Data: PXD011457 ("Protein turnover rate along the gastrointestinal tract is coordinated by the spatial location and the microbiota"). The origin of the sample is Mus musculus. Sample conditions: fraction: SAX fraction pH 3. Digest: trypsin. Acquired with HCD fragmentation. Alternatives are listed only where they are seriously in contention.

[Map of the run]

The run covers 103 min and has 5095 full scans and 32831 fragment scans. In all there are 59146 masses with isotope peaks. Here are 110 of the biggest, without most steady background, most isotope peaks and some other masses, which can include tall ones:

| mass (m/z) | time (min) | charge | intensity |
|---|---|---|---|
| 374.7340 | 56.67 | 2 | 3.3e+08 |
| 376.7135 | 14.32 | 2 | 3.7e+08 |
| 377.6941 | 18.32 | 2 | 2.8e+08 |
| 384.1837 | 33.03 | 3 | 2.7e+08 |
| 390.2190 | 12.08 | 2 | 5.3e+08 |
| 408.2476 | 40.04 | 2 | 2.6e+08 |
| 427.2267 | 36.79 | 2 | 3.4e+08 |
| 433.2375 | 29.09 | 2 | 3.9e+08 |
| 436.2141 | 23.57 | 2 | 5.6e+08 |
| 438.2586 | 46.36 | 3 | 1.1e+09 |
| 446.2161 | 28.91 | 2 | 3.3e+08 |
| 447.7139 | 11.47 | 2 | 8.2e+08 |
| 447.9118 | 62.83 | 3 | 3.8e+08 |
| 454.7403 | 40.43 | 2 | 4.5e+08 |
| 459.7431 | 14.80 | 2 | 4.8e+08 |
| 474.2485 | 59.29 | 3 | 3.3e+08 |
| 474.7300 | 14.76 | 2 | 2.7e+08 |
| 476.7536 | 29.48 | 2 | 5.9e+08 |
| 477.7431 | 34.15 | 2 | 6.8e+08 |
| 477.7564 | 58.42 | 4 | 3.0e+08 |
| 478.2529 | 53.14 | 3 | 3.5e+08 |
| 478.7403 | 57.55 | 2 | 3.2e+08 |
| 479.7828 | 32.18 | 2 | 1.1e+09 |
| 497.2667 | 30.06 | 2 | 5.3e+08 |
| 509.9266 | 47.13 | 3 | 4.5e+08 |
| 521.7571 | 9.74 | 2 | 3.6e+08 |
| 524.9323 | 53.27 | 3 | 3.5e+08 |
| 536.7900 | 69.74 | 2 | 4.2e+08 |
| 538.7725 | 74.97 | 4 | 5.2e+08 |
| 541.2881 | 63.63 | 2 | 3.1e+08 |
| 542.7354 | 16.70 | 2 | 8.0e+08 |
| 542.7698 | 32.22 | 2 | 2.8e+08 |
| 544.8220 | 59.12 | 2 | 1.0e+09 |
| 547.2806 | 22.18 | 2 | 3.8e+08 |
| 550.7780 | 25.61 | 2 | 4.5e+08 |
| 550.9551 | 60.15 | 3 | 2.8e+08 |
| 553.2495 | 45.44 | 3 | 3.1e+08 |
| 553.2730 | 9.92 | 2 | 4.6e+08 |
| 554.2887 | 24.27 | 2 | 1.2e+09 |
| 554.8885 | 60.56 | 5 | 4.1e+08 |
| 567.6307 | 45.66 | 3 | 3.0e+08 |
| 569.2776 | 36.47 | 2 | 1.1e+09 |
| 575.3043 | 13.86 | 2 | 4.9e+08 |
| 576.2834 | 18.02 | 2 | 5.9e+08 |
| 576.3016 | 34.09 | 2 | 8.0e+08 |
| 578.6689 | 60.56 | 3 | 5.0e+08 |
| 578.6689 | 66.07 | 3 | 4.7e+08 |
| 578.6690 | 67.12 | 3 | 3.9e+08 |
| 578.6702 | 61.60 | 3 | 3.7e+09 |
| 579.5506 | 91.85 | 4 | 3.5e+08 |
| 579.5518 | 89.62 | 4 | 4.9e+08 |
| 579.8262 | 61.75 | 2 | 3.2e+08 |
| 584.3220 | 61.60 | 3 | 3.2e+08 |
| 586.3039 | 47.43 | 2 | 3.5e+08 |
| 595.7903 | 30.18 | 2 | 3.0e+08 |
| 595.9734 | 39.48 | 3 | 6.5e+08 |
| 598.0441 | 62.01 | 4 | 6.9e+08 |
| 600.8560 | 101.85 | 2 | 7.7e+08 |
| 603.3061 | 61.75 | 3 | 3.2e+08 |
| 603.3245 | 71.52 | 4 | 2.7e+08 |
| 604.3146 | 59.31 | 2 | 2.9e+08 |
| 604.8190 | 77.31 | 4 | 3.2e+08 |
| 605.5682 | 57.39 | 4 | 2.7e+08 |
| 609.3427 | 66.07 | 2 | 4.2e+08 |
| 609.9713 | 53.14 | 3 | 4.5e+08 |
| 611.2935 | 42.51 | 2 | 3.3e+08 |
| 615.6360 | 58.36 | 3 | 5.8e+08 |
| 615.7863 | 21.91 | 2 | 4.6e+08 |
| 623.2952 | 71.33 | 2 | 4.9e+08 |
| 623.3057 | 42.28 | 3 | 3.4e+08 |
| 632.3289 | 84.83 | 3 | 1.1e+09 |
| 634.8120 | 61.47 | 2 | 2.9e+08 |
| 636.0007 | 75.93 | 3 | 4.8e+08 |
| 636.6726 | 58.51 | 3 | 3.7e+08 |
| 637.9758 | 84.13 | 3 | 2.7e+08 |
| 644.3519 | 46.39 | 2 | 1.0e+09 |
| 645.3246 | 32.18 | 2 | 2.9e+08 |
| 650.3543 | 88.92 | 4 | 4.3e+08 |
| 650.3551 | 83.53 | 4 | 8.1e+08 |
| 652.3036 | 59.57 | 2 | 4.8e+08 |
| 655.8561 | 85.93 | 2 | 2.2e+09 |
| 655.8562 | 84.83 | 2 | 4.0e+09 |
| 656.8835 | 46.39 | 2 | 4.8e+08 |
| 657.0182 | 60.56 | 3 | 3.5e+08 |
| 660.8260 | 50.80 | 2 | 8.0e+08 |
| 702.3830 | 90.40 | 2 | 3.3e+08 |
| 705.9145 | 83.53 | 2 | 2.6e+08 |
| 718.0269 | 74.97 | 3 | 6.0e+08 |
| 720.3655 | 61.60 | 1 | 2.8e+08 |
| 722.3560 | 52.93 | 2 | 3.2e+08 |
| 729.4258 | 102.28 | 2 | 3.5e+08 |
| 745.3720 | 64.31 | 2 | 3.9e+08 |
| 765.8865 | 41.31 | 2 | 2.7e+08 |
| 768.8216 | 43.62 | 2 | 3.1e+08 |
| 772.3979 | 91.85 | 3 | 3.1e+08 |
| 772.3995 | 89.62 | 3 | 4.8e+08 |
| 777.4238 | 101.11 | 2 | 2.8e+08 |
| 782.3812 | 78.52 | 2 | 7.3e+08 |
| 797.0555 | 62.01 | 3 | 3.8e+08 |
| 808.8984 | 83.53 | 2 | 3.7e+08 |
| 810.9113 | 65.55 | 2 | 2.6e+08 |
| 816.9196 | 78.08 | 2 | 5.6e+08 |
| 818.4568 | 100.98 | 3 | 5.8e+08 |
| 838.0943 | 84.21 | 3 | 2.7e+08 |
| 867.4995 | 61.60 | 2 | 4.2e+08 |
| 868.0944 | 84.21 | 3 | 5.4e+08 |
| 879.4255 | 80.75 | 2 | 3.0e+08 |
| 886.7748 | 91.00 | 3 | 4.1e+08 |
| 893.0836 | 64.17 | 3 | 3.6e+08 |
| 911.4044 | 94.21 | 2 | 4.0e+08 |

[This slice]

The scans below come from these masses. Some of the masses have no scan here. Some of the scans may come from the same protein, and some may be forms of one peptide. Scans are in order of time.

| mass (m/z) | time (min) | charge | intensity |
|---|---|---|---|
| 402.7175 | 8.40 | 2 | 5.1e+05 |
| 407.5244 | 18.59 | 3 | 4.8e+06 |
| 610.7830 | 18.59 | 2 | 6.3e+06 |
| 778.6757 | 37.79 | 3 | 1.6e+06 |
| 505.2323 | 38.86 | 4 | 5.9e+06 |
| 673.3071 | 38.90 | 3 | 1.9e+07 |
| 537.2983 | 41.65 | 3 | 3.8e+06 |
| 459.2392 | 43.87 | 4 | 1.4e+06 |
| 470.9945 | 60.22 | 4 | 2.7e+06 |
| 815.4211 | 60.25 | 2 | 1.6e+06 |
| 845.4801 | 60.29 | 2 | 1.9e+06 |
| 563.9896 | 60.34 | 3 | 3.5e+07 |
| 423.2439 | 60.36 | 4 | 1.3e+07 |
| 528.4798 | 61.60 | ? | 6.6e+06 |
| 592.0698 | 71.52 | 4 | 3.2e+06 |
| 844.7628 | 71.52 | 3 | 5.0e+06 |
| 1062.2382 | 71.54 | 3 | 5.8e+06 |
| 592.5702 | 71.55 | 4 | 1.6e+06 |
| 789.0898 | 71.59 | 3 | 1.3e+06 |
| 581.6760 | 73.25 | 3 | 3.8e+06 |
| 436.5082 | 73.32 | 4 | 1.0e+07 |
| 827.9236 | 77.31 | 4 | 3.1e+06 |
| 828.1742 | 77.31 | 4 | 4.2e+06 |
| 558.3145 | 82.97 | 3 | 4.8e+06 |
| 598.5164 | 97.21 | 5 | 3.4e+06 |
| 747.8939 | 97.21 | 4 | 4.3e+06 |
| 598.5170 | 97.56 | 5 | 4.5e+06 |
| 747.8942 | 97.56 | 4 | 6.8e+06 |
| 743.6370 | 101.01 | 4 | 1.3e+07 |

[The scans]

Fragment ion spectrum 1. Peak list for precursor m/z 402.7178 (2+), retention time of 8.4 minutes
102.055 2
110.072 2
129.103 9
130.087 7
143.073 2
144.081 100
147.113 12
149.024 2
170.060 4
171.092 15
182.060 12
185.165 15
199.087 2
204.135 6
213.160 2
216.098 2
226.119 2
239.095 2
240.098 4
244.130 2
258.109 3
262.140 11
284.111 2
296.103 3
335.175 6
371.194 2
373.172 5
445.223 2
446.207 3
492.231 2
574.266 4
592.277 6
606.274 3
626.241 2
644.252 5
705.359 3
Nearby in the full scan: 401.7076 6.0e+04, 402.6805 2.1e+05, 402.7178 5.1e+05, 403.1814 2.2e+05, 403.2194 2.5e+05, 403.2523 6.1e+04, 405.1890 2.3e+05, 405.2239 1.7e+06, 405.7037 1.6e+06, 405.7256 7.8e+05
Candidate: VIEQMGK
Estimated probability: 0.99
Peak annotations: 147.113 (y1); 204.135 (y2); 335.175 (y3); 592.277 (y5); 705.359 (y6); 213.160 (b2); 129.103 (y1-18); 130.087 (y1-17); 445.223 (y4-18); 446.207 (y4-17); 574.266 (y5-18); 185.165 (a2); 371.194 (internal IEQ); 102.055 (Imm-E)

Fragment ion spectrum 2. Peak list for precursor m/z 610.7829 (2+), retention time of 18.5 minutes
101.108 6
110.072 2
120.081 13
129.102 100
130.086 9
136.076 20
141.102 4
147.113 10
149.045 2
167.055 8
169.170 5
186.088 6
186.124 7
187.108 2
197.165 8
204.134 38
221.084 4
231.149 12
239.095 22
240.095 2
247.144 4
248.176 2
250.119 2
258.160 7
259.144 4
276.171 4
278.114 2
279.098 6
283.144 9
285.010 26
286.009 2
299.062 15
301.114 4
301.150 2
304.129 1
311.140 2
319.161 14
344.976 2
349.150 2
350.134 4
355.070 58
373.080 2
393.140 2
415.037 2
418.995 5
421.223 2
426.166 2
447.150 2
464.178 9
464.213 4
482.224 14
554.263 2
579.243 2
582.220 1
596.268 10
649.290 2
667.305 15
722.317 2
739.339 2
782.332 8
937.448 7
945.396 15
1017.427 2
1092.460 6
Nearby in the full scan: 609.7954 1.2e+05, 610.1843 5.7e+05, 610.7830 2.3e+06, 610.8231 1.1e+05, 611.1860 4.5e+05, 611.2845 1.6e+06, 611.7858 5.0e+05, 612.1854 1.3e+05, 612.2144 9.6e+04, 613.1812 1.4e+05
Candidate: KFYDANYDGK
Estimated probability: 0.99
Peak annotations: 147.113 (y1); 204.134 (y2); 319.161 (y3); 482.224 (y4); 596.268 (y5); 667.305 (y6); 782.332 (y7); 945.396 (y8); 1092.460 (y9); 276.171 (b2); 554.263 (b4); 739.339 (b6); 1017.427 (b8); 129.102 (y1-18); 130.086 (y1-17); 186.124 (y2-18); 187.108 (y2-17); 301.150 (y3-18); 464.213 (y4-18); 579.243 (y5-17); 649.290 (y6-18); 258.160 (b2-18); 259.144 (b2-17); 421.223 (b3-18); 722.317 (b6-17); 101.108 (a1); 248.176 (a2); 301.114 (internal DAN); 349.150 (internal ANY); 350.134 (internal YDA); 393.140 (internal NYD); 426.166 (internal FYD); 464.178 (internal YDAN); 120.081 (Imm-F); 136.076 (Imm-Y)

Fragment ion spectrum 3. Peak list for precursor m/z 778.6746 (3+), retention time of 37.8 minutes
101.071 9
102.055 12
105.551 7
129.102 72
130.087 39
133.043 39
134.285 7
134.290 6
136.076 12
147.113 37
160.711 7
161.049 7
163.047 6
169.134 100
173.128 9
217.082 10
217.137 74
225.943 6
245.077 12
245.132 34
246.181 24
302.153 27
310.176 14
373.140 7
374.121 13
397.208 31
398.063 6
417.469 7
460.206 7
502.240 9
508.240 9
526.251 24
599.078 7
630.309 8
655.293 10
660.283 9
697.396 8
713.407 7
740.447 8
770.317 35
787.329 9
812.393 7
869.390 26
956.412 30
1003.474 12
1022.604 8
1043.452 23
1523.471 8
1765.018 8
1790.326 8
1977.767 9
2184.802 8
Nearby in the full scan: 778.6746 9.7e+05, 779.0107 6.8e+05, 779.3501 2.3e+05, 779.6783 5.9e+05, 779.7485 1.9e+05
Candidate: LMGIKSEDEAGC[+57.0215]SSVDEESYK
Estimated probability: 0.99
Peak annotations: 147.113 (y1); 310.176 (y2); 397.208 (y3); 526.251 (y4); 655.293 (y5); 770.317 (y6); 869.390 (y7); 956.412 (y8); 1043.452 (y9); 245.132 (b2); 302.153 (b3); 1003.474 (b9); 502.240 (b9^2+); 129.102 (y1-18); 130.087 (y1-17); 508.240 (y4-18); 217.137 (a2); 217.082 (internal SE); 245.077 (internal ED); 374.121 (internal EDE); 460.206 (internal KSED); 102.055 (Imm-E); 133.043 (Imm-C(cam)); 136.076 (Imm-Y)

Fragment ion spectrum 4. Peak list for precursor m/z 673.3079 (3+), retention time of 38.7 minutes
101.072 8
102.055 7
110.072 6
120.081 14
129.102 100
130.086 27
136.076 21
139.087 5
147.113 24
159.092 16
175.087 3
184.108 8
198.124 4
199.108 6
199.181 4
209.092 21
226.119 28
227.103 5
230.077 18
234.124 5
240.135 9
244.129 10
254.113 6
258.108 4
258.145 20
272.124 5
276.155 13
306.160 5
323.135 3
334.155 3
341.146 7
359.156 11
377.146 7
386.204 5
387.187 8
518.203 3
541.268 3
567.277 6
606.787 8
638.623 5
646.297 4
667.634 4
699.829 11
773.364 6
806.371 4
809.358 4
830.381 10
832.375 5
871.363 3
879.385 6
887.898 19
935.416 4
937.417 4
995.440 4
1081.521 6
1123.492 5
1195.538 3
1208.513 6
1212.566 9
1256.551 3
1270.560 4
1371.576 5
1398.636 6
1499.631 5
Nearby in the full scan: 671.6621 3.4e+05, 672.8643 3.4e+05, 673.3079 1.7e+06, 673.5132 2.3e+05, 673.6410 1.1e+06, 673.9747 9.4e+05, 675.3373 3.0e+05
Candidate: DKDNFWMTRQEYQEK
Estimated probability: 0.99
Peak annotations: 147.113 (y1); 276.155 (y2); 567.277 (y4); 1081.521 (y8); 541.268 (y8^2+); 1212.566 (y9); 606.787 (y9^2+); 1398.636 (y10); 699.829 (y10^2+); 773.364 (y11^2+); 830.381 (y12^2+); 887.898 (y13^2+); 244.129 (b2); 359.156 (b3); 129.102 (y1-18); 130.086 (y1-17); 258.145 (y2-18); 386.204 (y3-18); 387.187 (y3-17); 806.371 (y6-18); 1195.538 (y9-17); 879.385 (y13-17^2+); 226.119 (b2-18); 227.103 (b2-17); 341.146 (b3-18); 667.634 (parent-17^3+); 230.077 (internal DN); 258.108 (internal QE); 306.160 (internal FW-28); 334.155 (internal FW); 377.146 (internal DNF); 101.072 (Imm-Q); 102.055 (Imm-E); 120.081 (Imm-F); 136.076 (Imm-Y); 159.092 (Imm-W)

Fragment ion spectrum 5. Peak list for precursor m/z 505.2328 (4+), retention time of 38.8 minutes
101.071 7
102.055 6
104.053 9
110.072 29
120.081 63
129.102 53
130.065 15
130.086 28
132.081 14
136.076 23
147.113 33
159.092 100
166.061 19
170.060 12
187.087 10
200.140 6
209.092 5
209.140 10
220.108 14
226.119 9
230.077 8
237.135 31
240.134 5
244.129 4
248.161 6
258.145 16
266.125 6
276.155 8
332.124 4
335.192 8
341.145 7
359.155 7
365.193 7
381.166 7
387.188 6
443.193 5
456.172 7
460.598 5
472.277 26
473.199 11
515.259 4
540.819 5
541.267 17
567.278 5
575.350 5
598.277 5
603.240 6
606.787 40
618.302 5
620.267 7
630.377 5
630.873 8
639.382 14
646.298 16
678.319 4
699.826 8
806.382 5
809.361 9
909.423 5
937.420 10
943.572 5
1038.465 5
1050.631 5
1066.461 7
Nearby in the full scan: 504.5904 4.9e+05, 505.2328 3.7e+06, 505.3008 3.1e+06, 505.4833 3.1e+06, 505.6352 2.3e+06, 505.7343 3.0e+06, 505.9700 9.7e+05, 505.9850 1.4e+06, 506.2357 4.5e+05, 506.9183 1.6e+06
Same neutral mass as scan 4, at another charge and at about the same time. The peaks in common include that scan's b2, b3, y1, y2, y4, y8^2+, y9^2+ and y10^2+.
Candidate: DKDNFWMTRQEYQEK
Estimated probability: 0.99
Peak annotations: 147.113 (y1); 276.155 (y2); 567.278 (y4); 541.267 (y8^2+); 606.787 (y9^2+); 699.826 (y10^2+); 244.129 (b2); 359.155 (b3); 473.199 (b4); 620.267 (b5); 129.102 (y1-18); 130.086 (y1-17); 258.145 (y2-18); 387.188 (y3-17); 598.277 (y9-17^2+); 226.119 (b2-18); 341.145 (b3-18); 456.172 (b4-17); 603.240 (b5-17); 230.077 (internal DN); 515.259 (internal TRQE); 101.071 (Imm-Q); 102.055 (Imm-E); 104.053 (Imm-M); 120.081 (Imm-F); 136.076 (Imm-Y); 159.092 (Imm-W)

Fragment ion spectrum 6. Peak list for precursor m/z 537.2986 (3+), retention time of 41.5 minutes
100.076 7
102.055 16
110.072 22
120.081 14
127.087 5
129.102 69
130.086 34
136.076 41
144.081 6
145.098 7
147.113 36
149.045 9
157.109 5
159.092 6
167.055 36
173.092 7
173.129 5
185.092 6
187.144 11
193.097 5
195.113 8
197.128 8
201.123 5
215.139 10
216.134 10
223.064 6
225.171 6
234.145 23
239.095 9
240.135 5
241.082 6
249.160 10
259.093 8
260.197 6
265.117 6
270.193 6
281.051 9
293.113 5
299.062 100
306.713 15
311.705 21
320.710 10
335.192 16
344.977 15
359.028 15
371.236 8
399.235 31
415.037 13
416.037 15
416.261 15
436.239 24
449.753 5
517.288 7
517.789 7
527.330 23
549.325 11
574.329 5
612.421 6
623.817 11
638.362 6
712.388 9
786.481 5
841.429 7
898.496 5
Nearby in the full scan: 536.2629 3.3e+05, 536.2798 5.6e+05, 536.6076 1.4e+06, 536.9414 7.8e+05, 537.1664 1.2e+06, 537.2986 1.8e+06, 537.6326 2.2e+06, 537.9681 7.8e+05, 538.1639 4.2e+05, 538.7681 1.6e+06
Candidate: RIEKLEEYITTSK
Estimated probability: 0.99
Peak annotations: 147.113 (y1); 234.145 (y2); 335.192 (y3); 436.239 (y4); 549.325 (y5); 712.388 (y6); 841.429 (y7); 270.193 (b2); 399.235 (b3); 527.330 (b4); 320.710 (b5^2+); 898.496 (b7); 449.753 (b7^2+); 129.102 (y1-18); 130.086 (y1-17); 216.134 (y2-18); 159.092 (y3-18^2+); 127.087 (b2-17^2+); 311.705 (b5-18^2+); 371.236 (a3); 102.055 (Imm-E); 136.076 (Imm-Y)

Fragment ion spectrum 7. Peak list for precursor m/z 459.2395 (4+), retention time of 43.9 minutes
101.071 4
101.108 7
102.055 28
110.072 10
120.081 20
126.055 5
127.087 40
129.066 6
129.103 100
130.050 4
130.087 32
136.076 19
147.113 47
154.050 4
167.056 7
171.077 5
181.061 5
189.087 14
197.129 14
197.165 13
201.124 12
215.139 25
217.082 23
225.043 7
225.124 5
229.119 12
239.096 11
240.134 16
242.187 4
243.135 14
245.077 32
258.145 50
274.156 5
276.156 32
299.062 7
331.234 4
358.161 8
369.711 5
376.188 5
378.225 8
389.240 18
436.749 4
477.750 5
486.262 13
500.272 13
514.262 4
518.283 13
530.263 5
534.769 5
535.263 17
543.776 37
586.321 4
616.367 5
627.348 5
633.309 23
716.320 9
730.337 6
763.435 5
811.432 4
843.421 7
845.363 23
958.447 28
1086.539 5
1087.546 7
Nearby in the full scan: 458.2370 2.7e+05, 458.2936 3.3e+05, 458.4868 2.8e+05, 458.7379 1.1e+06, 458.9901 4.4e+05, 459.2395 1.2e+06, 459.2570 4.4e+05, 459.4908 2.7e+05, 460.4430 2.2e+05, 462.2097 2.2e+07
Candidate: KIERLDTDDLDEIEK isolated at M+2
Estimated probability: 0.99
Peak annotations: 147.113 (y1); 276.156 (y2); 389.240 (y3); 518.283 (y4); 633.309 (y5); 242.187 (b2); 378.225 (b6^2+); 486.262 (b8^2+); 1086.539 (b9); 543.776 (b9^2+); 843.421 (b14^2+); 129.103 (y1-18); 130.087 (y1-17); 258.145 (y2-18); 500.272 (y4-18); 369.711 (b6-17^2+); 477.750 (b8-17^2+); 534.769 (b9-18^2+); 535.263 (b9-17^2+); 101.108 (a1); 358.161 (internal LDE); 514.262 (internal ERLD); 102.055 (Imm-E); 1087.546 (b9 isotope)

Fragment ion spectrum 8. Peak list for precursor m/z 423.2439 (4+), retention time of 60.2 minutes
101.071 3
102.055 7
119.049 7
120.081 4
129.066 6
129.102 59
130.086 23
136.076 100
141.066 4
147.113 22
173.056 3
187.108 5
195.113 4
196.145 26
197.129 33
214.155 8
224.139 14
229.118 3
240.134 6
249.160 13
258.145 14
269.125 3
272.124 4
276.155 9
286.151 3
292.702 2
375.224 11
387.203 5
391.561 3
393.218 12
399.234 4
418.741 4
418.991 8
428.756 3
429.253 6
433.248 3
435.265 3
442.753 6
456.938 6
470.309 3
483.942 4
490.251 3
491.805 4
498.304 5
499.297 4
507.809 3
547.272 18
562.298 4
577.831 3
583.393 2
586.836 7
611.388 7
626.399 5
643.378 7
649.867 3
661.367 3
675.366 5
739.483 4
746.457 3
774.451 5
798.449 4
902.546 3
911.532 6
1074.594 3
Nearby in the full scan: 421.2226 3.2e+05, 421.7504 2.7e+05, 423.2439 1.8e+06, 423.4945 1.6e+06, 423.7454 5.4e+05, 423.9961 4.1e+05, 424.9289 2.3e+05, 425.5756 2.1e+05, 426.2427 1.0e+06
Candidate: QLYLERVLKGDVEK
Estimated probability: 0.99
Peak annotations: 147.113 (y1); 276.155 (y2); 375.224 (y3); 490.251 (y4); 547.272 (y5); 675.366 (y6); 586.836 (y10^2+); 391.561 (y10^3+); 643.378 (y11^2+); 429.253 (y11^3+); 129.102 (y1-18); 130.086 (y1-17); 258.145 (y2-18); 577.831 (y10-18^2+); 224.139 (b2-18); 387.203 (b3-18); 393.218 (b6-18^2+); 442.753 (b7-18^2+); 499.297 (b8-18^2+); 101.071 (a1); 214.155 (a2); 418.741 (parent-18^4+); 418.991 (parent-17^4+); 173.056 (internal GD); 229.118 (internal VE); 272.124 (internal GDV); 286.151 (internal ER); 399.234 (internal LER); 498.304 (internal LERV); 562.298 (internal YLER); 102.055 (Imm-E); 136.076 (Imm-Y)

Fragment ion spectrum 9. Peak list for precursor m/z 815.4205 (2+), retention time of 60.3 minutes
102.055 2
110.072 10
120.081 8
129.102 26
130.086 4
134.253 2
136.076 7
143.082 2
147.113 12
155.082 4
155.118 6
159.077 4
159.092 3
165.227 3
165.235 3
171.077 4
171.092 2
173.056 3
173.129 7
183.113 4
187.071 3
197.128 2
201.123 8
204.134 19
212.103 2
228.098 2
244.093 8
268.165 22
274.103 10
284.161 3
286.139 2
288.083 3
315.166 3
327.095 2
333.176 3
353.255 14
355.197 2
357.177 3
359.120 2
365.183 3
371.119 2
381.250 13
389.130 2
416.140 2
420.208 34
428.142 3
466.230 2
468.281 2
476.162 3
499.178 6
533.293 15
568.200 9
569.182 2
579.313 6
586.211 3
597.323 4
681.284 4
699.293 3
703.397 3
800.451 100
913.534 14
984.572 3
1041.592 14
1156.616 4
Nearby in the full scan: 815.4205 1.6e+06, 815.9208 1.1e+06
Candidate: LSTGDDGALPGLISEGK
Estimated probability: 0.99
Peak annotations: 147.113 (y1); 204.134 (y2); 333.176 (y3); 420.208 (y4); 533.293 (y5); 703.397 (y7); 800.451 (y8); 913.534 (y9); 984.572 (y10); 1041.592 (y11); 1156.616 (y12); 201.123 (b2); 129.102 (y1-18); 130.086 (y1-17); 315.166 (y3-18); 183.113 (b2-18); 284.161 (b3-18); 699.293 (b8-18); 173.129 (a2); 155.082 (internal PG); 159.077 (internal TG); 173.056 (internal GD); 187.071 (internal EG); 244.093 (internal DGA); 268.165 (internal LPG); 274.103 (internal TGD); 288.083 (internal GDD); 357.177 (internal DGAL); 359.120 (internal DDGA); 381.250 (internal LPGL); 389.130 (internal TGDD); 468.281 (internal PGLIS); 597.323 (internal PGLISE); 102.055 (Imm-E)

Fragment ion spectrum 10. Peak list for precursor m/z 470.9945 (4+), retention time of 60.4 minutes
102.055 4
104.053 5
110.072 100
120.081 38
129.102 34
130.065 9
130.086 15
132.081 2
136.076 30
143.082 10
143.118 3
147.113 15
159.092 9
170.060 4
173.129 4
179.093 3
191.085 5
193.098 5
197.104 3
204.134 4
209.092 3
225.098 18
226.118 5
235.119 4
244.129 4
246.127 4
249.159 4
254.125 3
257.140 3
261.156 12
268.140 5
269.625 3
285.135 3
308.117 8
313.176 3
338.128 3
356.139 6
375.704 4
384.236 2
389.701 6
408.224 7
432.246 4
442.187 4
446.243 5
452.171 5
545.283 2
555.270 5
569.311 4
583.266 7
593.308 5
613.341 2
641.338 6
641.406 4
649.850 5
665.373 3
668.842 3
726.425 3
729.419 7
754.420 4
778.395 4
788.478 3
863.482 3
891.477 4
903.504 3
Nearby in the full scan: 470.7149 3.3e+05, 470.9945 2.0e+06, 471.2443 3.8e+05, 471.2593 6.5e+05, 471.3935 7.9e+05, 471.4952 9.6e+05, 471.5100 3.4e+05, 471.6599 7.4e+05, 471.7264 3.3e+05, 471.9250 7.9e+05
Candidate: HSMNILNRIQEHFNK
Estimated probability: 0.99
Peak annotations: 147.113 (y1); 261.156 (y2); 408.224 (y3); 545.283 (y4); 593.308 (y9^2+); 649.850 (y10^2+); 225.098 (b2); 356.139 (b3); 583.266 (b5); 668.842 (b11^2+); 129.102 (y1-18); 130.086 (y1-17); 244.129 (y2-17); 641.338 (y10-17^2+); 338.128 (b3-18); 452.171 (b4-18); 197.104 (a2); 555.270 (a5); 257.140 (internal HF-28); 285.135 (internal HF); 384.236 (internal LNR); 102.055 (Imm-E); 104.053 (Imm-M); 110.072 (Imm-H); 120.081 (Imm-F)

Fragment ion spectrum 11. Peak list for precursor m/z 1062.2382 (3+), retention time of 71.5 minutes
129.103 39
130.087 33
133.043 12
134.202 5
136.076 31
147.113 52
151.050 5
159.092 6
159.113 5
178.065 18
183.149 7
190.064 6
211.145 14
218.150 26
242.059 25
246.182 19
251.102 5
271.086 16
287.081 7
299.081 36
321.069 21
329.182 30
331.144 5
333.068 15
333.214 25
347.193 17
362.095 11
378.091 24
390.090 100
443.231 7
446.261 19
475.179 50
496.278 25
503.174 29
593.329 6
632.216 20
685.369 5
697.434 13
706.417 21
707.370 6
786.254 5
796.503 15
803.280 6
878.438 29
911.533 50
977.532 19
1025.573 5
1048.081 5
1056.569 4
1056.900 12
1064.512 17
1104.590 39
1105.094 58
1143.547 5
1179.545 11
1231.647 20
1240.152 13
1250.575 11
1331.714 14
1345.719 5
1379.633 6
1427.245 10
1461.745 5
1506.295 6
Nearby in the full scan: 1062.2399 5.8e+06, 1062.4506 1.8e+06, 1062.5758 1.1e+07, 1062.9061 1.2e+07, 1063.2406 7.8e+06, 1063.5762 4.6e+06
Candidate: LIRSNLVDNTNQVEVLQRDPSSPLYSVK
Estimated probability: 0.90
Peak annotations: 147.113 (y1); 246.182 (y2); 333.214 (y3); 496.278 (y4); 706.417 (y6); 977.532 (y9); 697.434 (b6); 796.503 (b7); 911.533 (b8); 1025.573 (b9); 1104.590 (b19^2+); 1240.152 (b22^2+); 129.103 (y1-18); 130.087 (y1-17); 1461.745 (b26-17^2+); 1056.569 (parent-17^3+); 136.076 (Imm-Y); 1056.900 (parent-17^3+ isotope); 1105.094 (b19^2+ isotope)

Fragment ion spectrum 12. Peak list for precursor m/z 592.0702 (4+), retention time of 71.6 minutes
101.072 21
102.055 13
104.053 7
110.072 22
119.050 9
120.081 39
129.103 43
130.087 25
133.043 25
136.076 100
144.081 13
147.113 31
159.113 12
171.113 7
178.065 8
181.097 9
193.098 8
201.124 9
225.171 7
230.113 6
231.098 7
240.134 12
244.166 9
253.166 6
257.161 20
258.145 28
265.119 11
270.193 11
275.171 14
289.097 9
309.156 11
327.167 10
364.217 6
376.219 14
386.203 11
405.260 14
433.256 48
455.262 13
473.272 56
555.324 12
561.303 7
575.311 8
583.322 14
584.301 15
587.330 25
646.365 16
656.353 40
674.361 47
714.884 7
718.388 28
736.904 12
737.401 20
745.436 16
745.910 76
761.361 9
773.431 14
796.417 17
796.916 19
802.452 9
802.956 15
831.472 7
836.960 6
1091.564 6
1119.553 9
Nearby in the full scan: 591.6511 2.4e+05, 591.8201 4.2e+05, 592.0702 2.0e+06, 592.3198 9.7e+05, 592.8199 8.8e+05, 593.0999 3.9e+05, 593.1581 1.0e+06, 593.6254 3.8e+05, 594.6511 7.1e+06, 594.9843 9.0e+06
Candidate: RLYPGSVYGRLIDLC[+57.0215]QPTQK isolated at M+1
Estimated probability: 0.99
Peak annotations: 147.113 (y1); 275.171 (y2); 376.219 (y3); 473.272 (y4); 761.361 (y6); 714.884 (y12^2+); 796.417 (y13^2+); 270.193 (b2); 433.256 (b3); 587.330 (b5); 674.361 (b6); 773.431 (b7); 575.311 (b10^2+); 745.910 (b13^2+); 802.452 (b14^2+); 129.103 (y1-18); 130.087 (y1-17); 257.161 (y2-18); 258.145 (y2-17); 455.262 (y4-18); 583.322 (y5-18); 584.301 (y5-17); 253.166 (b2-17); 656.353 (b6-18); 736.904 (b13-18^2+); 737.401 (b13-17^2+); 405.260 (a3); 646.365 (a6); 745.436 (a7); 230.113 (internal TQ); 289.097 (internal C[+57.0215]Q); 309.156 (internal QPT-18); 327.167 (internal QPT); 101.072 (Imm-Q); 133.043 (Imm-C(cam)); 136.076 (Imm-Y); 796.916 (y13^2+ isotope); 802.956 (b14^2+ isotope)

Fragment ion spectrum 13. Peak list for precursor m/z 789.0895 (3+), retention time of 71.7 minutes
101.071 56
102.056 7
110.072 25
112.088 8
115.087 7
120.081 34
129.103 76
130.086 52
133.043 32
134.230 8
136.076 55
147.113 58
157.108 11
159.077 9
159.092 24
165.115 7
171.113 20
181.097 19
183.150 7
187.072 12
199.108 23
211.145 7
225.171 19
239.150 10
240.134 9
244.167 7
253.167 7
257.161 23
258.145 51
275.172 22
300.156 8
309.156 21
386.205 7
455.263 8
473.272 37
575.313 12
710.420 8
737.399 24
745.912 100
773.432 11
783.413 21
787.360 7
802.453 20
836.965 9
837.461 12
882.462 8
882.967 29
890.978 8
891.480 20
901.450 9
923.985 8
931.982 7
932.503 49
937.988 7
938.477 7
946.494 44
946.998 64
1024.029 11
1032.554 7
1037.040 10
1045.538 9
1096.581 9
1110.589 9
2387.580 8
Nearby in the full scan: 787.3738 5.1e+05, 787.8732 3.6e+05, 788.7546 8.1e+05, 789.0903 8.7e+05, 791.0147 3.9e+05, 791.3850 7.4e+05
Candidate: RLYPGSVYGRLIDLC[+57.0215]QPTQK isolated at M+1
Estimated probability: 0.90
Peak annotations: 147.113 (y1); 275.172 (y2); 473.272 (y4); 773.432 (b7); 575.313 (b10^2+); 745.912 (b13^2+); 802.453 (b14^2+); 882.462 (b15^2+); 946.494 (b16^2+); 1045.538 (b18^2+); 129.103 (y1-18); 130.086 (y1-17); 257.161 (y2-18); 258.145 (y2-17); 455.263 (y4-18); 253.167 (b2-17); 737.399 (b13-17^2+); 937.988 (b16-17^2+); 1037.040 (b18-17^2+); 171.113 (internal PT-28); 181.097 (internal PT-18); 199.108 (internal PT); 101.071 (Imm-Q); 112.088 (Imm-R-17); 133.043 (Imm-C(cam)); 136.076 (Imm-Y); 882.967 (b15^2+ isotope); 946.998 (b16^2+ isotope)

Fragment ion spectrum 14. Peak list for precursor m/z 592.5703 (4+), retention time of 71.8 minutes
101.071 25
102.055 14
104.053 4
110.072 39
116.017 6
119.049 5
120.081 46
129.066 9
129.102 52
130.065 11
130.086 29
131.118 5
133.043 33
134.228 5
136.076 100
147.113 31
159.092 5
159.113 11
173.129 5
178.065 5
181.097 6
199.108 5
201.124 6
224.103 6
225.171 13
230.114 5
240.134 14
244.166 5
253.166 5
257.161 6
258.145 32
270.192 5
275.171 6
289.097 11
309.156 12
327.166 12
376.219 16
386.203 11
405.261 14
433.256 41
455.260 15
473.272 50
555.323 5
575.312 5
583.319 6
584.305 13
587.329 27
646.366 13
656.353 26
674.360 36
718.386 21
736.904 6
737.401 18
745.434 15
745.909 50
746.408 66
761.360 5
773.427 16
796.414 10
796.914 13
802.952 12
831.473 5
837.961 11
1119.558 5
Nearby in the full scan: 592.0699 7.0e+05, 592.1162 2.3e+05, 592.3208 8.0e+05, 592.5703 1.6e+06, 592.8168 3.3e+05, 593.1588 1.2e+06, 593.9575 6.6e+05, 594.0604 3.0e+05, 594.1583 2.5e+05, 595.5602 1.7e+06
Candidate: RLYPGSVYGRLIDLC[+57.0215]QPTQK isolated at M+3
Estimated probability: 0.99
Peak annotations: 147.113 (y1); 275.171 (y2); 376.219 (y3); 473.272 (y4); 761.360 (y6); 796.414 (y13^2+); 270.192 (b2); 433.256 (b3); 587.329 (b5); 674.360 (b6); 773.427 (b7); 575.312 (b10^2+); 745.909 (b13^2+); 129.102 (y1-18); 130.086 (y1-17); 257.161 (y2-18); 258.145 (y2-17); 455.260 (y4-18); 583.319 (y5-18); 584.305 (y5-17); 253.166 (b2-17); 656.353 (b6-18); 736.904 (b13-18^2+); 737.401 (b13-17^2+); 405.261 (a3); 646.366 (a6); 745.434 (a7); 181.097 (internal PT-18); 199.108 (internal PT); 230.114 (internal TQ); 289.097 (internal C[+57.0215]Q); 309.156 (internal QPT-18); 327.166 (internal QPT); 101.071 (Imm-Q); 133.043 (Imm-C(cam)); 136.076 (Imm-Y); 746.408 (b13^2+ isotope); 796.914 (y13^2+ isotope)

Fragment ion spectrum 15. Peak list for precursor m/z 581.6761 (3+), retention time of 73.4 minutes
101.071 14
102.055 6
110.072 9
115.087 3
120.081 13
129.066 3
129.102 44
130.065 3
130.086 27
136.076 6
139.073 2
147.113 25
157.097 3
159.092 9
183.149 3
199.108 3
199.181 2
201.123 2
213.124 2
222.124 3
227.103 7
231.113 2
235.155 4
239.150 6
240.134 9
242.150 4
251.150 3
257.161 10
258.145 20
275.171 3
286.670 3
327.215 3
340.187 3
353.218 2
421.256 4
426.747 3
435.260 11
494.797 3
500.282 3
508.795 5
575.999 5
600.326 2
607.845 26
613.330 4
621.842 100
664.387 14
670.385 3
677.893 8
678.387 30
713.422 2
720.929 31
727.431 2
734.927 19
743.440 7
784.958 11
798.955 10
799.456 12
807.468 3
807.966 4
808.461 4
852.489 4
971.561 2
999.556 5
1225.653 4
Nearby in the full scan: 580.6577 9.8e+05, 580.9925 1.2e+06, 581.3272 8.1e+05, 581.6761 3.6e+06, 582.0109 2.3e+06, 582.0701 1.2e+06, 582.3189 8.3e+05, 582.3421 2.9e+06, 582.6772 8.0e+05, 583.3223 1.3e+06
Candidate: LGRC[+57.0215]ILRFPEILQK
Estimated probability: 0.99
Peak annotations: 147.113 (y1); 275.171 (y2); 727.431 (y6); 327.215 (b3); 600.326 (b5); 435.260 (b7^2+); 508.795 (b8^2+); 621.842 (b10^2+); 678.387 (b11^2+); 734.927 (b12^2+); 798.955 (b13^2+); 129.102 (y1-18); 130.086 (y1-17); 257.161 (y2-18); 258.145 (y2-17); 852.489 (b7-17); 426.747 (b7-17^2+); 999.556 (b8-17); 500.282 (b8-17^2+); 1225.653 (b10-17); 613.330 (b10-17^2+); 575.999 (parent-17^3+); 199.108 (internal PE-28); 227.103 (internal PE); 242.150 (internal LQ); 340.187 (internal PEI); 101.071 (Imm-Q); 102.055 (Imm-E); 120.081 (Imm-F); 799.456 (b13^2+ isotope)

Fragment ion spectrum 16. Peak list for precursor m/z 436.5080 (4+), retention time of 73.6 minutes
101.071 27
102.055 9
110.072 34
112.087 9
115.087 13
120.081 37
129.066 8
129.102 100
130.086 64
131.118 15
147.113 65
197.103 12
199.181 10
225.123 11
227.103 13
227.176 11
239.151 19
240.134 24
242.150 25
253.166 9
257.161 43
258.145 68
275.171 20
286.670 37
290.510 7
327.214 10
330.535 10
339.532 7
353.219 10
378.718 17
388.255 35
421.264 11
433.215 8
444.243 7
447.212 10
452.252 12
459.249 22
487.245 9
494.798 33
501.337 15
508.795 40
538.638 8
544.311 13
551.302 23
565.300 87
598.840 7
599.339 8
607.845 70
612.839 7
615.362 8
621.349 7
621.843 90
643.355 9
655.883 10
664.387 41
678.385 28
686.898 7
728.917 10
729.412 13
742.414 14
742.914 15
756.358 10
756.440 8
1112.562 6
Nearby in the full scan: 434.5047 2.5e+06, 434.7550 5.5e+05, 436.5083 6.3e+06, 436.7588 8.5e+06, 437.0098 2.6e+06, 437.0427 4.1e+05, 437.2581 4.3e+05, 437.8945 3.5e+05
The same neutral mass as scan 15, in a different charge state and at about the same time. Recurring here: that scan's b3, b8^2+, b10^2+, b11^2+, y1 and y2.
Candidate: LGRC[+57.0215]ILRFPEILQK
Estimated probability: 0.99
Peak annotations: 147.113 (y1); 275.171 (y2); 388.255 (y3); 501.337 (y4); 327.214 (b3); 487.245 (b4); 290.510 (b7^3+); 508.795 (b8^2+); 339.532 (b8^3+); 621.843 (b10^2+); 678.385 (b11^2+); 129.102 (y1-18); 130.086 (y1-17); 257.161 (y2-18); 258.145 (y2-17); 612.839 (b10-18^2+); 459.249 (a4); 101.071 (Imm-Q); 102.055 (Imm-E); 112.087 (Imm-R-17); 120.081 (Imm-F)

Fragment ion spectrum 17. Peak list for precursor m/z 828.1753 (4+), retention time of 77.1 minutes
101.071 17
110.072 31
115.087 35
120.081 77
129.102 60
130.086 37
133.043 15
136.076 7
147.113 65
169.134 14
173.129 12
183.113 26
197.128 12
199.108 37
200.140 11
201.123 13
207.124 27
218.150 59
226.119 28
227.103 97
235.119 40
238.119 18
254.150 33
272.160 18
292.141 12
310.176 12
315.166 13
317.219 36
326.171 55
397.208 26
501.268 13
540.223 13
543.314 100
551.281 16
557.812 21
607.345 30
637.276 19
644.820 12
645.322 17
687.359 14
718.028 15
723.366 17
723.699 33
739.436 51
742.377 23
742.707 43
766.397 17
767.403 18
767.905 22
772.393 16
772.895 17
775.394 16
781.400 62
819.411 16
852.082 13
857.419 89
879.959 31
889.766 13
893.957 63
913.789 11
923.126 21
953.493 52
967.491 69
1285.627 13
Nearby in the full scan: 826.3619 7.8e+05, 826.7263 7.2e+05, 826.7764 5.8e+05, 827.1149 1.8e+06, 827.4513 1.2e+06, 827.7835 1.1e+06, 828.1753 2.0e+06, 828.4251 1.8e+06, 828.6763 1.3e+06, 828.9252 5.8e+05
Candidate: RAISRNTAMLVC[+57.0215]STPQFPHGVMDPVPEVAK isolated at M+1
Estimated probability: 0.99
Peak annotations: 147.113 (y1); 218.150 (y2); 317.219 (y3); 543.314 (y5); 272.160 (y5^2+); 739.436 (y7); 501.268 (b9^2+); 557.812 (b10^2+); 607.345 (b11^2+); 687.359 (b12^2+); 781.400 (b14^2+); 893.957 (b16^2+); 967.491 (b17^2+); 723.366 (b19^3+); 742.377 (b20^3+); 775.394 (b21^3+); 1285.627 (b23^2+); 857.419 (b23^3+); 889.766 (b24^3+); 129.102 (y1-18); 130.086 (y1-17); 200.140 (y2-18); 201.123 (y2-17); 772.393 (b14-18^2+); 772.895 (b14-17^2+); 169.134 (internal PV-28); 197.128 (internal PV); 199.108 (internal TP); 207.124 (internal PH-28); 226.119 (internal PQ); 227.103 (internal PE); 235.119 (internal PH); 292.141 (internal PHG); 326.171 (internal VPE); 397.208 (internal PEVA); 637.276 (internal PHGVMD); 101.071 (Imm-Q); 110.072 (Imm-H); 120.081 (Imm-F); 133.043 (Imm-C(cam)); 723.699 (b19^3+ isotope); 742.707 (b20^3+ isotope)

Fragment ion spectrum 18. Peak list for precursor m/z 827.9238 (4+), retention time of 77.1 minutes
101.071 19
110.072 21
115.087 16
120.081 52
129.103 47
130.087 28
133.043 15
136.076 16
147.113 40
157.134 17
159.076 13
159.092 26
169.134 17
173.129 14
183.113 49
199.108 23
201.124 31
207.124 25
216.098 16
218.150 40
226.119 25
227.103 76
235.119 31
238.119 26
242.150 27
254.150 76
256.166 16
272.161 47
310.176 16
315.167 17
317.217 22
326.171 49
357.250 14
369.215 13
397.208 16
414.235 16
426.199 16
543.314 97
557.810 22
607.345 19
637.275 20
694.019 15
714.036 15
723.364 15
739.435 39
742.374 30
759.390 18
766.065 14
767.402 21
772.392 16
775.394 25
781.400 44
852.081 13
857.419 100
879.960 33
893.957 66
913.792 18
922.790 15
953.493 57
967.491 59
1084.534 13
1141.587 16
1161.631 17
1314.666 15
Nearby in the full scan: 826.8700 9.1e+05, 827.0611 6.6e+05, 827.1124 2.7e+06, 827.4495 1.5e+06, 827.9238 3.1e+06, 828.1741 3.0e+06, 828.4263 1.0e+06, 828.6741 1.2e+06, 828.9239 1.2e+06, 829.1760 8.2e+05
Candidate: RAISRNTAMLVC[+57.0215]STPQFPHGVMDPVPEVAK
Estimated probability: 0.90
Peak annotations: 147.113 (y1); 218.150 (y2); 317.217 (y3); 543.314 (y5); 272.161 (y5^2+); 739.435 (y7); 1141.587 (y11); 557.810 (b10^2+); 607.345 (b11^2+); 781.400 (b14^2+); 893.957 (b16^2+); 967.491 (b17^2+); 1084.534 (b19^2+); 723.364 (b19^3+); 742.374 (b20^3+); 775.394 (b21^3+); 857.419 (b23^3+); 922.790 (b25^3+); 129.103 (y1-18); 130.087 (y1-17); 201.124 (y2-17); 772.392 (b14-18^2+); 199.108 (internal TP); 207.124 (internal PH-28); 216.098 (internal NT); 226.119 (internal PQ); 227.103 (internal PE); 235.119 (internal PH); 326.171 (internal VPE); 397.208 (internal PEVA); 637.275 (internal PHGVMD); 101.071 (Imm-Q); 110.072 (Imm-H); 120.081 (Imm-F); 133.043 (Imm-C(cam))

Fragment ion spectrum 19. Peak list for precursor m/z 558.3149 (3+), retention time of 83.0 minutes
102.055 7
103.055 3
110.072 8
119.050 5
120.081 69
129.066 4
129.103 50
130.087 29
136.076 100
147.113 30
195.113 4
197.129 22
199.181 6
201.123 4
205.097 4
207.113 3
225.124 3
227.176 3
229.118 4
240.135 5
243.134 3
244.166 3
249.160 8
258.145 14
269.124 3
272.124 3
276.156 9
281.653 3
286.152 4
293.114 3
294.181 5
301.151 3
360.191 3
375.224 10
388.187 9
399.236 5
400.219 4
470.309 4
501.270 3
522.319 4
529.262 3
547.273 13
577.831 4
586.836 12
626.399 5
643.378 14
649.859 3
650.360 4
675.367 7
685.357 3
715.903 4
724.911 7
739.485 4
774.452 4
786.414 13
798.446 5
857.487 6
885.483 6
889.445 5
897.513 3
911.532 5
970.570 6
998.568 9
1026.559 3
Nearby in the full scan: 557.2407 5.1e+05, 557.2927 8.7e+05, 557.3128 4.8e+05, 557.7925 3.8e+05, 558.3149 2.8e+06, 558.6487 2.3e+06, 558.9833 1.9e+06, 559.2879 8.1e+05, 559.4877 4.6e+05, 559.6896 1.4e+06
Relative to scan 8, this peptide measures about 17.02 Da lighter. Recurring here: scan 8's y1, y2, y3, y5, y6, y10^2+ and y11^2+.
Candidate: [-17.0265]-QLYLERVLKGDVEK
Estimated probability: 0.99
Peak annotations: 147.113 (y1); 276.156 (y2); 375.224 (y3); 547.273 (y5); 675.367 (y6); 522.319 (y9^2+); 586.836 (y10^2+); 643.378 (y11^2+); 724.911 (y12^2+); 225.124 (b2); 388.187 (b3); 501.270 (b4); 786.414 (b6); 885.483 (b7); 998.568 (b8); 649.859 (b11^2+); 129.103 (y1-18); 130.087 (y1-17); 258.145 (y2-18); 529.262 (y5-18); 577.831 (y10-18^2+); 715.903 (y12-18^2+); 207.113 (b2-18); 197.129 (a2); 360.191 (a3); 857.487 (a7); 970.570 (a8); 201.123 (internal VE-28); 229.118 (internal VE); 243.134 (internal LE); 272.124 (internal GDV); 286.152 (internal ER); 301.151 (internal KGD); 399.236 (internal LER); 400.219 (internal KGDV); 102.055 (Imm-E); 136.076 (Imm-Y); 650.360 (b11^2+ isotope)

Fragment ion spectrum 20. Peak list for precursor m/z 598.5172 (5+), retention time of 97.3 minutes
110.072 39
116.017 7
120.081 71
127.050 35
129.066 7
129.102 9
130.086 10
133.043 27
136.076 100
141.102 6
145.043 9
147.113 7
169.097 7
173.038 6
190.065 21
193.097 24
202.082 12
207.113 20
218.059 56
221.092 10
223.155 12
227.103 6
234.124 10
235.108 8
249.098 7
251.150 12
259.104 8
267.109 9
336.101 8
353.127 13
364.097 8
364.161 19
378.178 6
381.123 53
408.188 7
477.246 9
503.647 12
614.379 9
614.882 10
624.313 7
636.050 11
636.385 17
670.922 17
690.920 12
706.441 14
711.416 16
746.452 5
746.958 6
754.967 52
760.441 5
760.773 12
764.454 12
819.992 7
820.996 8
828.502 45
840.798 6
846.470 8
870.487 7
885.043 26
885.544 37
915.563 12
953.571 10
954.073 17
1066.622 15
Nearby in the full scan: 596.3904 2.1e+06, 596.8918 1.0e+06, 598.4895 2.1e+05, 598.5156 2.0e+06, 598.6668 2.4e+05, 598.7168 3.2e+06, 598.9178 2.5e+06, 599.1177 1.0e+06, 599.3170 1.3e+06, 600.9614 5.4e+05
Candidate: C[+57.0215]GYAGSNFPEHIFPALVGRPIIRSTTK
Estimated probability: 0.99
Peak annotations: 147.113 (y1); 915.563 (y8); 614.379 (y11^2+); 670.922 (y12^2+); 706.441 (y13^2+); 754.967 (y14^2+); 503.647 (y14^3+); 828.502 (y15^2+); 885.043 (y16^2+); 953.571 (y17^2+); 636.050 (y17^3+); 1066.622 (y19^2+); 711.416 (y19^3+); 760.441 (y20^3+); 846.470 (y23^3+); 218.059 (b2); 381.123 (b3); 129.102 (y1-18); 130.086 (y1-17); 746.452 (y14-17^2+); 819.992 (y15-17^2+); 133.043 (a1); 190.065 (a2); 353.127 (a3); 129.066 (internal AG); 141.102 (internal PA-28); 169.097 (internal PA); 193.097 (internal GY-28); 202.082 (internal SN); 207.113 (internal YA-28); 221.092 (internal GY); 223.155 (internal HI-28); 227.103 (internal PE); 235.108 (internal YA); 249.098 (internal EH-18); 251.150 (internal HI); 259.104 (internal GSN); 267.109 (internal EH); 364.161 (internal PEH); 477.246 (internal PEHI); 624.313 (internal PEHIF); 110.072 (Imm-H); 120.081 (Imm-F); 136.076 (Imm-Y); 614.882 (y11^2+ isotope); 636.385 (y17^3+ isotope); 746.958 (y14-17^2+ isotope); 760.773 (y20^3+ isotope); 885.544 (y16^2+ isotope); 954.073 (y17^2+ isotope)

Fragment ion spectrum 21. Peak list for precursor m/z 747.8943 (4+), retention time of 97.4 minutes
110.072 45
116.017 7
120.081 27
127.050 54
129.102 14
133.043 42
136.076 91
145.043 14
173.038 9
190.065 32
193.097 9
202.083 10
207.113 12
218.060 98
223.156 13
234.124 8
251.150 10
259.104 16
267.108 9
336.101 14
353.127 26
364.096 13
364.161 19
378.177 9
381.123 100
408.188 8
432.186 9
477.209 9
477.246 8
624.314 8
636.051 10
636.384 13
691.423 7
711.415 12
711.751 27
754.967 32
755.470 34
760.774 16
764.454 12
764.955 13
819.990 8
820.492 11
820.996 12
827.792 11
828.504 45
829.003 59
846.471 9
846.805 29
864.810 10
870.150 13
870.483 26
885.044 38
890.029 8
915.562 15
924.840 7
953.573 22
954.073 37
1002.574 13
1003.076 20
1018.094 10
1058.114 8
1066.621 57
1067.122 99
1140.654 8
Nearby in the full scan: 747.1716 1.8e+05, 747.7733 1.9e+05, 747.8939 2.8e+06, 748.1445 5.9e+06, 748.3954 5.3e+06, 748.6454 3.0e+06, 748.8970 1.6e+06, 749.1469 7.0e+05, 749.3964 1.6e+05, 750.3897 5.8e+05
The same neutral mass as scan 20, in a different charge state and at about the same time. The peaks in common include scan 20's y14^2+, y15^2+, y16^2+, y17^2+, y17^3+, y19^2+, y19^3+ and y23^3+.
Candidate: C[+57.0215]GYAGSNFPEHIFPALVGRPIIRSTTK
Estimated probability: 0.90
Peak annotations: 915.562 (y8); 754.967 (y14^2+); 828.504 (y15^2+); 885.044 (y16^2+); 953.573 (y17^2+); 636.051 (y17^3+); 1018.094 (y18^2+); 1066.621 (y19^2+); 711.415 (y19^3+); 846.471 (y23^3+); 870.150 (y24^3+); 218.060 (b2); 381.123 (b3); 129.102 (y1-18); 819.990 (y15-17^2+); 1058.114 (y19-17^2+); 133.043 (a1); 190.065 (a2); 353.127 (a3); 202.083 (internal SN); 223.156 (internal HI-28); 251.150 (internal HI); 259.104 (internal GSN); 267.108 (internal EH); 364.161 (internal PEH); 477.246 (internal PEHI); 624.314 (internal PEHIF); 110.072 (Imm-H); 120.081 (Imm-F); 136.076 (Imm-Y); 636.384 (y17^3+ isotope); 711.751 (y19^3+ isotope); 755.470 (y14^2+ isotope); 820.492 (y15-17^2+ isotope); 820.996 (y15-17^2+ 2nd isotope); 829.003 (y15^2+ isotope); 870.483 (y24^3+ isotope); 954.073 (y17^2+ isotope); 1067.122 (y19^2+ isotope)

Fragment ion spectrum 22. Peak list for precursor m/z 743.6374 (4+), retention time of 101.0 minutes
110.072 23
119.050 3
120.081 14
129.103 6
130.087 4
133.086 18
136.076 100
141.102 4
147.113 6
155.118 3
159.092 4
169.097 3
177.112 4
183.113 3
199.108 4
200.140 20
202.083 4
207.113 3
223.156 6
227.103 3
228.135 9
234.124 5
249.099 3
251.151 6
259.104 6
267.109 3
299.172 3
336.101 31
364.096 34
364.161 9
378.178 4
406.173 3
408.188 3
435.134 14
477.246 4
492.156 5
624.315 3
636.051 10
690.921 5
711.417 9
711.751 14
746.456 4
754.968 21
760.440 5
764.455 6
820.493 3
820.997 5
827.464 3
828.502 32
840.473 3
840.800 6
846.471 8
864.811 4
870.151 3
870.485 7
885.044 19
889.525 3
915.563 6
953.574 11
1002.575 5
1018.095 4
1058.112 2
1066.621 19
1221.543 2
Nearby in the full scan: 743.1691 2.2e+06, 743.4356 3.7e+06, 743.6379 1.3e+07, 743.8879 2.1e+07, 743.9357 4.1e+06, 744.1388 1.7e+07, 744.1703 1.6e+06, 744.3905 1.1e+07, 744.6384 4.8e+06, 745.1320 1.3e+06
Candidate: C[+39.9949]GYAGSNFPEHIFPALVGRPIIRSTTK
Estimated probability: 0.40
Other candidates: something unlisted - 0.60
Peak annotations: 147.113 (y1); 915.563 (y8); 754.968 (y14^2+); 828.502 (y15^2+); 885.044 (y16^2+); 953.574 (y17^2+); 636.051 (y17^3+); 1018.095 (y18^2+); 1066.621 (y19^2+); 711.417 (y19^3+); 760.440 (y20^3+); 827.464 (y22^3+); 846.471 (y23^3+); 870.151 (y24^3+); 364.096 (b3); 435.134 (b4); 492.156 (b5); 129.103 (y1-18); 130.087 (y1-17); 746.456 (y14-17^2+); 1058.112 (y19-17^2+); 336.101 (a3); 141.102 (internal PA-28); 169.097 (internal PA); 199.108 (internal PE-28); 202.083 (internal SN); 223.156 (internal HI-28); 227.103 (internal PE); 249.099 (internal EH-18); 251.151 (internal HI); 259.104 (internal GSN); 267.109 (internal EH); 364.161 (internal PEH); 406.173 (internal GSNF); 477.246 (internal PEHI); 624.315 (internal PEHIF); 110.072 (Imm-H); 120.081 (Imm-F); 136.076 (Imm-Y); 711.751 (y19^3+ isotope); 870.485 (y24^3+ isotope)

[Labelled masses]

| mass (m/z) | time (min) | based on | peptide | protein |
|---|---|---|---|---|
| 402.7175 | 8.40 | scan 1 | VIEQMGK | Ddx19a |
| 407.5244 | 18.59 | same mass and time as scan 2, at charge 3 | KFYDANYDGK | Mapre2 |
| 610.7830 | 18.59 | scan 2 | KFYDANYDGK | Mapre2 |
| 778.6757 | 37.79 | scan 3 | LMGIKSEDEAGC[+57.0215]SSVDEESYK | Rsrc2 |
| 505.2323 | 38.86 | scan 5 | DKDNFWMTRQEYQEK | Actr2 |
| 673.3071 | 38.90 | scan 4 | DKDNFWMTRQEYQEK | Actr2 |
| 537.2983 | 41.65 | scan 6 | RIEKLEEYITTSK | Smc1a |
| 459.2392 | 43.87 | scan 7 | KIERLDTDDLDEIEK isolated at M+2 | Ddx19a |
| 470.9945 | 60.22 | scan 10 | HSMNILNRIQEHFNK | Ddx19a |
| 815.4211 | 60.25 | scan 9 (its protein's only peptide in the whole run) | LSTGDDGALPGLISEGK | Cnst (rests on one peptide) |
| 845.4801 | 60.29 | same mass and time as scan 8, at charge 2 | QLYLERVLKGDVEK | Actr2 |
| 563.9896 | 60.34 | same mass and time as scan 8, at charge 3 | QLYLERVLKGDVEK | Actr2 |
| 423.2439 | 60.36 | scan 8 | QLYLERVLKGDVEK | Actr2 |
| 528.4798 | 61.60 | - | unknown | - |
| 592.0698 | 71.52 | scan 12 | RLYPGSVYGRLIDLC[+57.0215]QPTQK isolated at M+1 | Smc1a |
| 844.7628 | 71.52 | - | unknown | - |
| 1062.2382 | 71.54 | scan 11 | LIRSNLVDNTNQVEVLQRDPSSPLYSVK | Ddx19a |
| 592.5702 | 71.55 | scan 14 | RLYPGSVYGRLIDLC[+57.0215]QPTQK isolated at M+3 | Smc1a |
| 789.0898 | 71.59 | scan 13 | RLYPGSVYGRLIDLC[+57.0215]QPTQK isolated at M+1 | Smc1a |
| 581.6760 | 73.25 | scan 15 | LGRC[+57.0215]ILRFPEILQK | Rars1 |
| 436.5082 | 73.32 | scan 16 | LGRC[+57.0215]ILRFPEILQK | Rars1 |
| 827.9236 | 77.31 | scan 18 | RAISRNTAMLVC[+57.0215]STPQFPHGVMDPVPEVAK | Sgpl1 |
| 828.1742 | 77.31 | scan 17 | RAISRNTAMLVC[+57.0215]STPQFPHGVMDPVPEVAK isolated at M+1 | Sgpl1 |
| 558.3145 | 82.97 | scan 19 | [-17.0265]-QLYLERVLKGDVEK | Actr2 |
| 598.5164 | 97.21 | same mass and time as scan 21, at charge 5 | C[+57.0215]GYAGSNFPEHIFPALVGRPIIRSTTK | Actr2 |
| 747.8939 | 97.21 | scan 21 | C[+57.0215]GYAGSNFPEHIFPALVGRPIIRSTTK | Actr2 |
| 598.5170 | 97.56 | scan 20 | C[+57.0215]GYAGSNFPEHIFPALVGRPIIRSTTK | Actr2 |
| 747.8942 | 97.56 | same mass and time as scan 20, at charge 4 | C[+57.0215]GYAGSNFPEHIFPALVGRPIIRSTTK | Actr2 |
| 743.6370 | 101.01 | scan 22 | C[+39.9949]GYAGSNFPEHIFPALVGRPIIRSTTK (only a guess) | Actr2, if the peptide is right |

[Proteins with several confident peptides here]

- Scans 1, 7, 10 and 11: 4 peptides of ATP-dependent RNA helicase DDX19A (Ddx19a, Q61655). These scans cover residues 64-91, 180-186 and 446-475 of its 478 residues.
- Scans 4, 5, 8, 19, 20 and 21: 3 peptides of Actin-related protein 2 (Actr2, P61161). These scans cover residues 20-46, 323-336 and 367-381 of its 394 residues. Scan 22 may belong here too.
- Scans 6, 12, 13 and 14: 2 peptides of Structural maintenance of chromosomes protein 1A (Smc1a, Q9CU62). These scans cover residues 434-446 and 509-528 of its 1233 residues.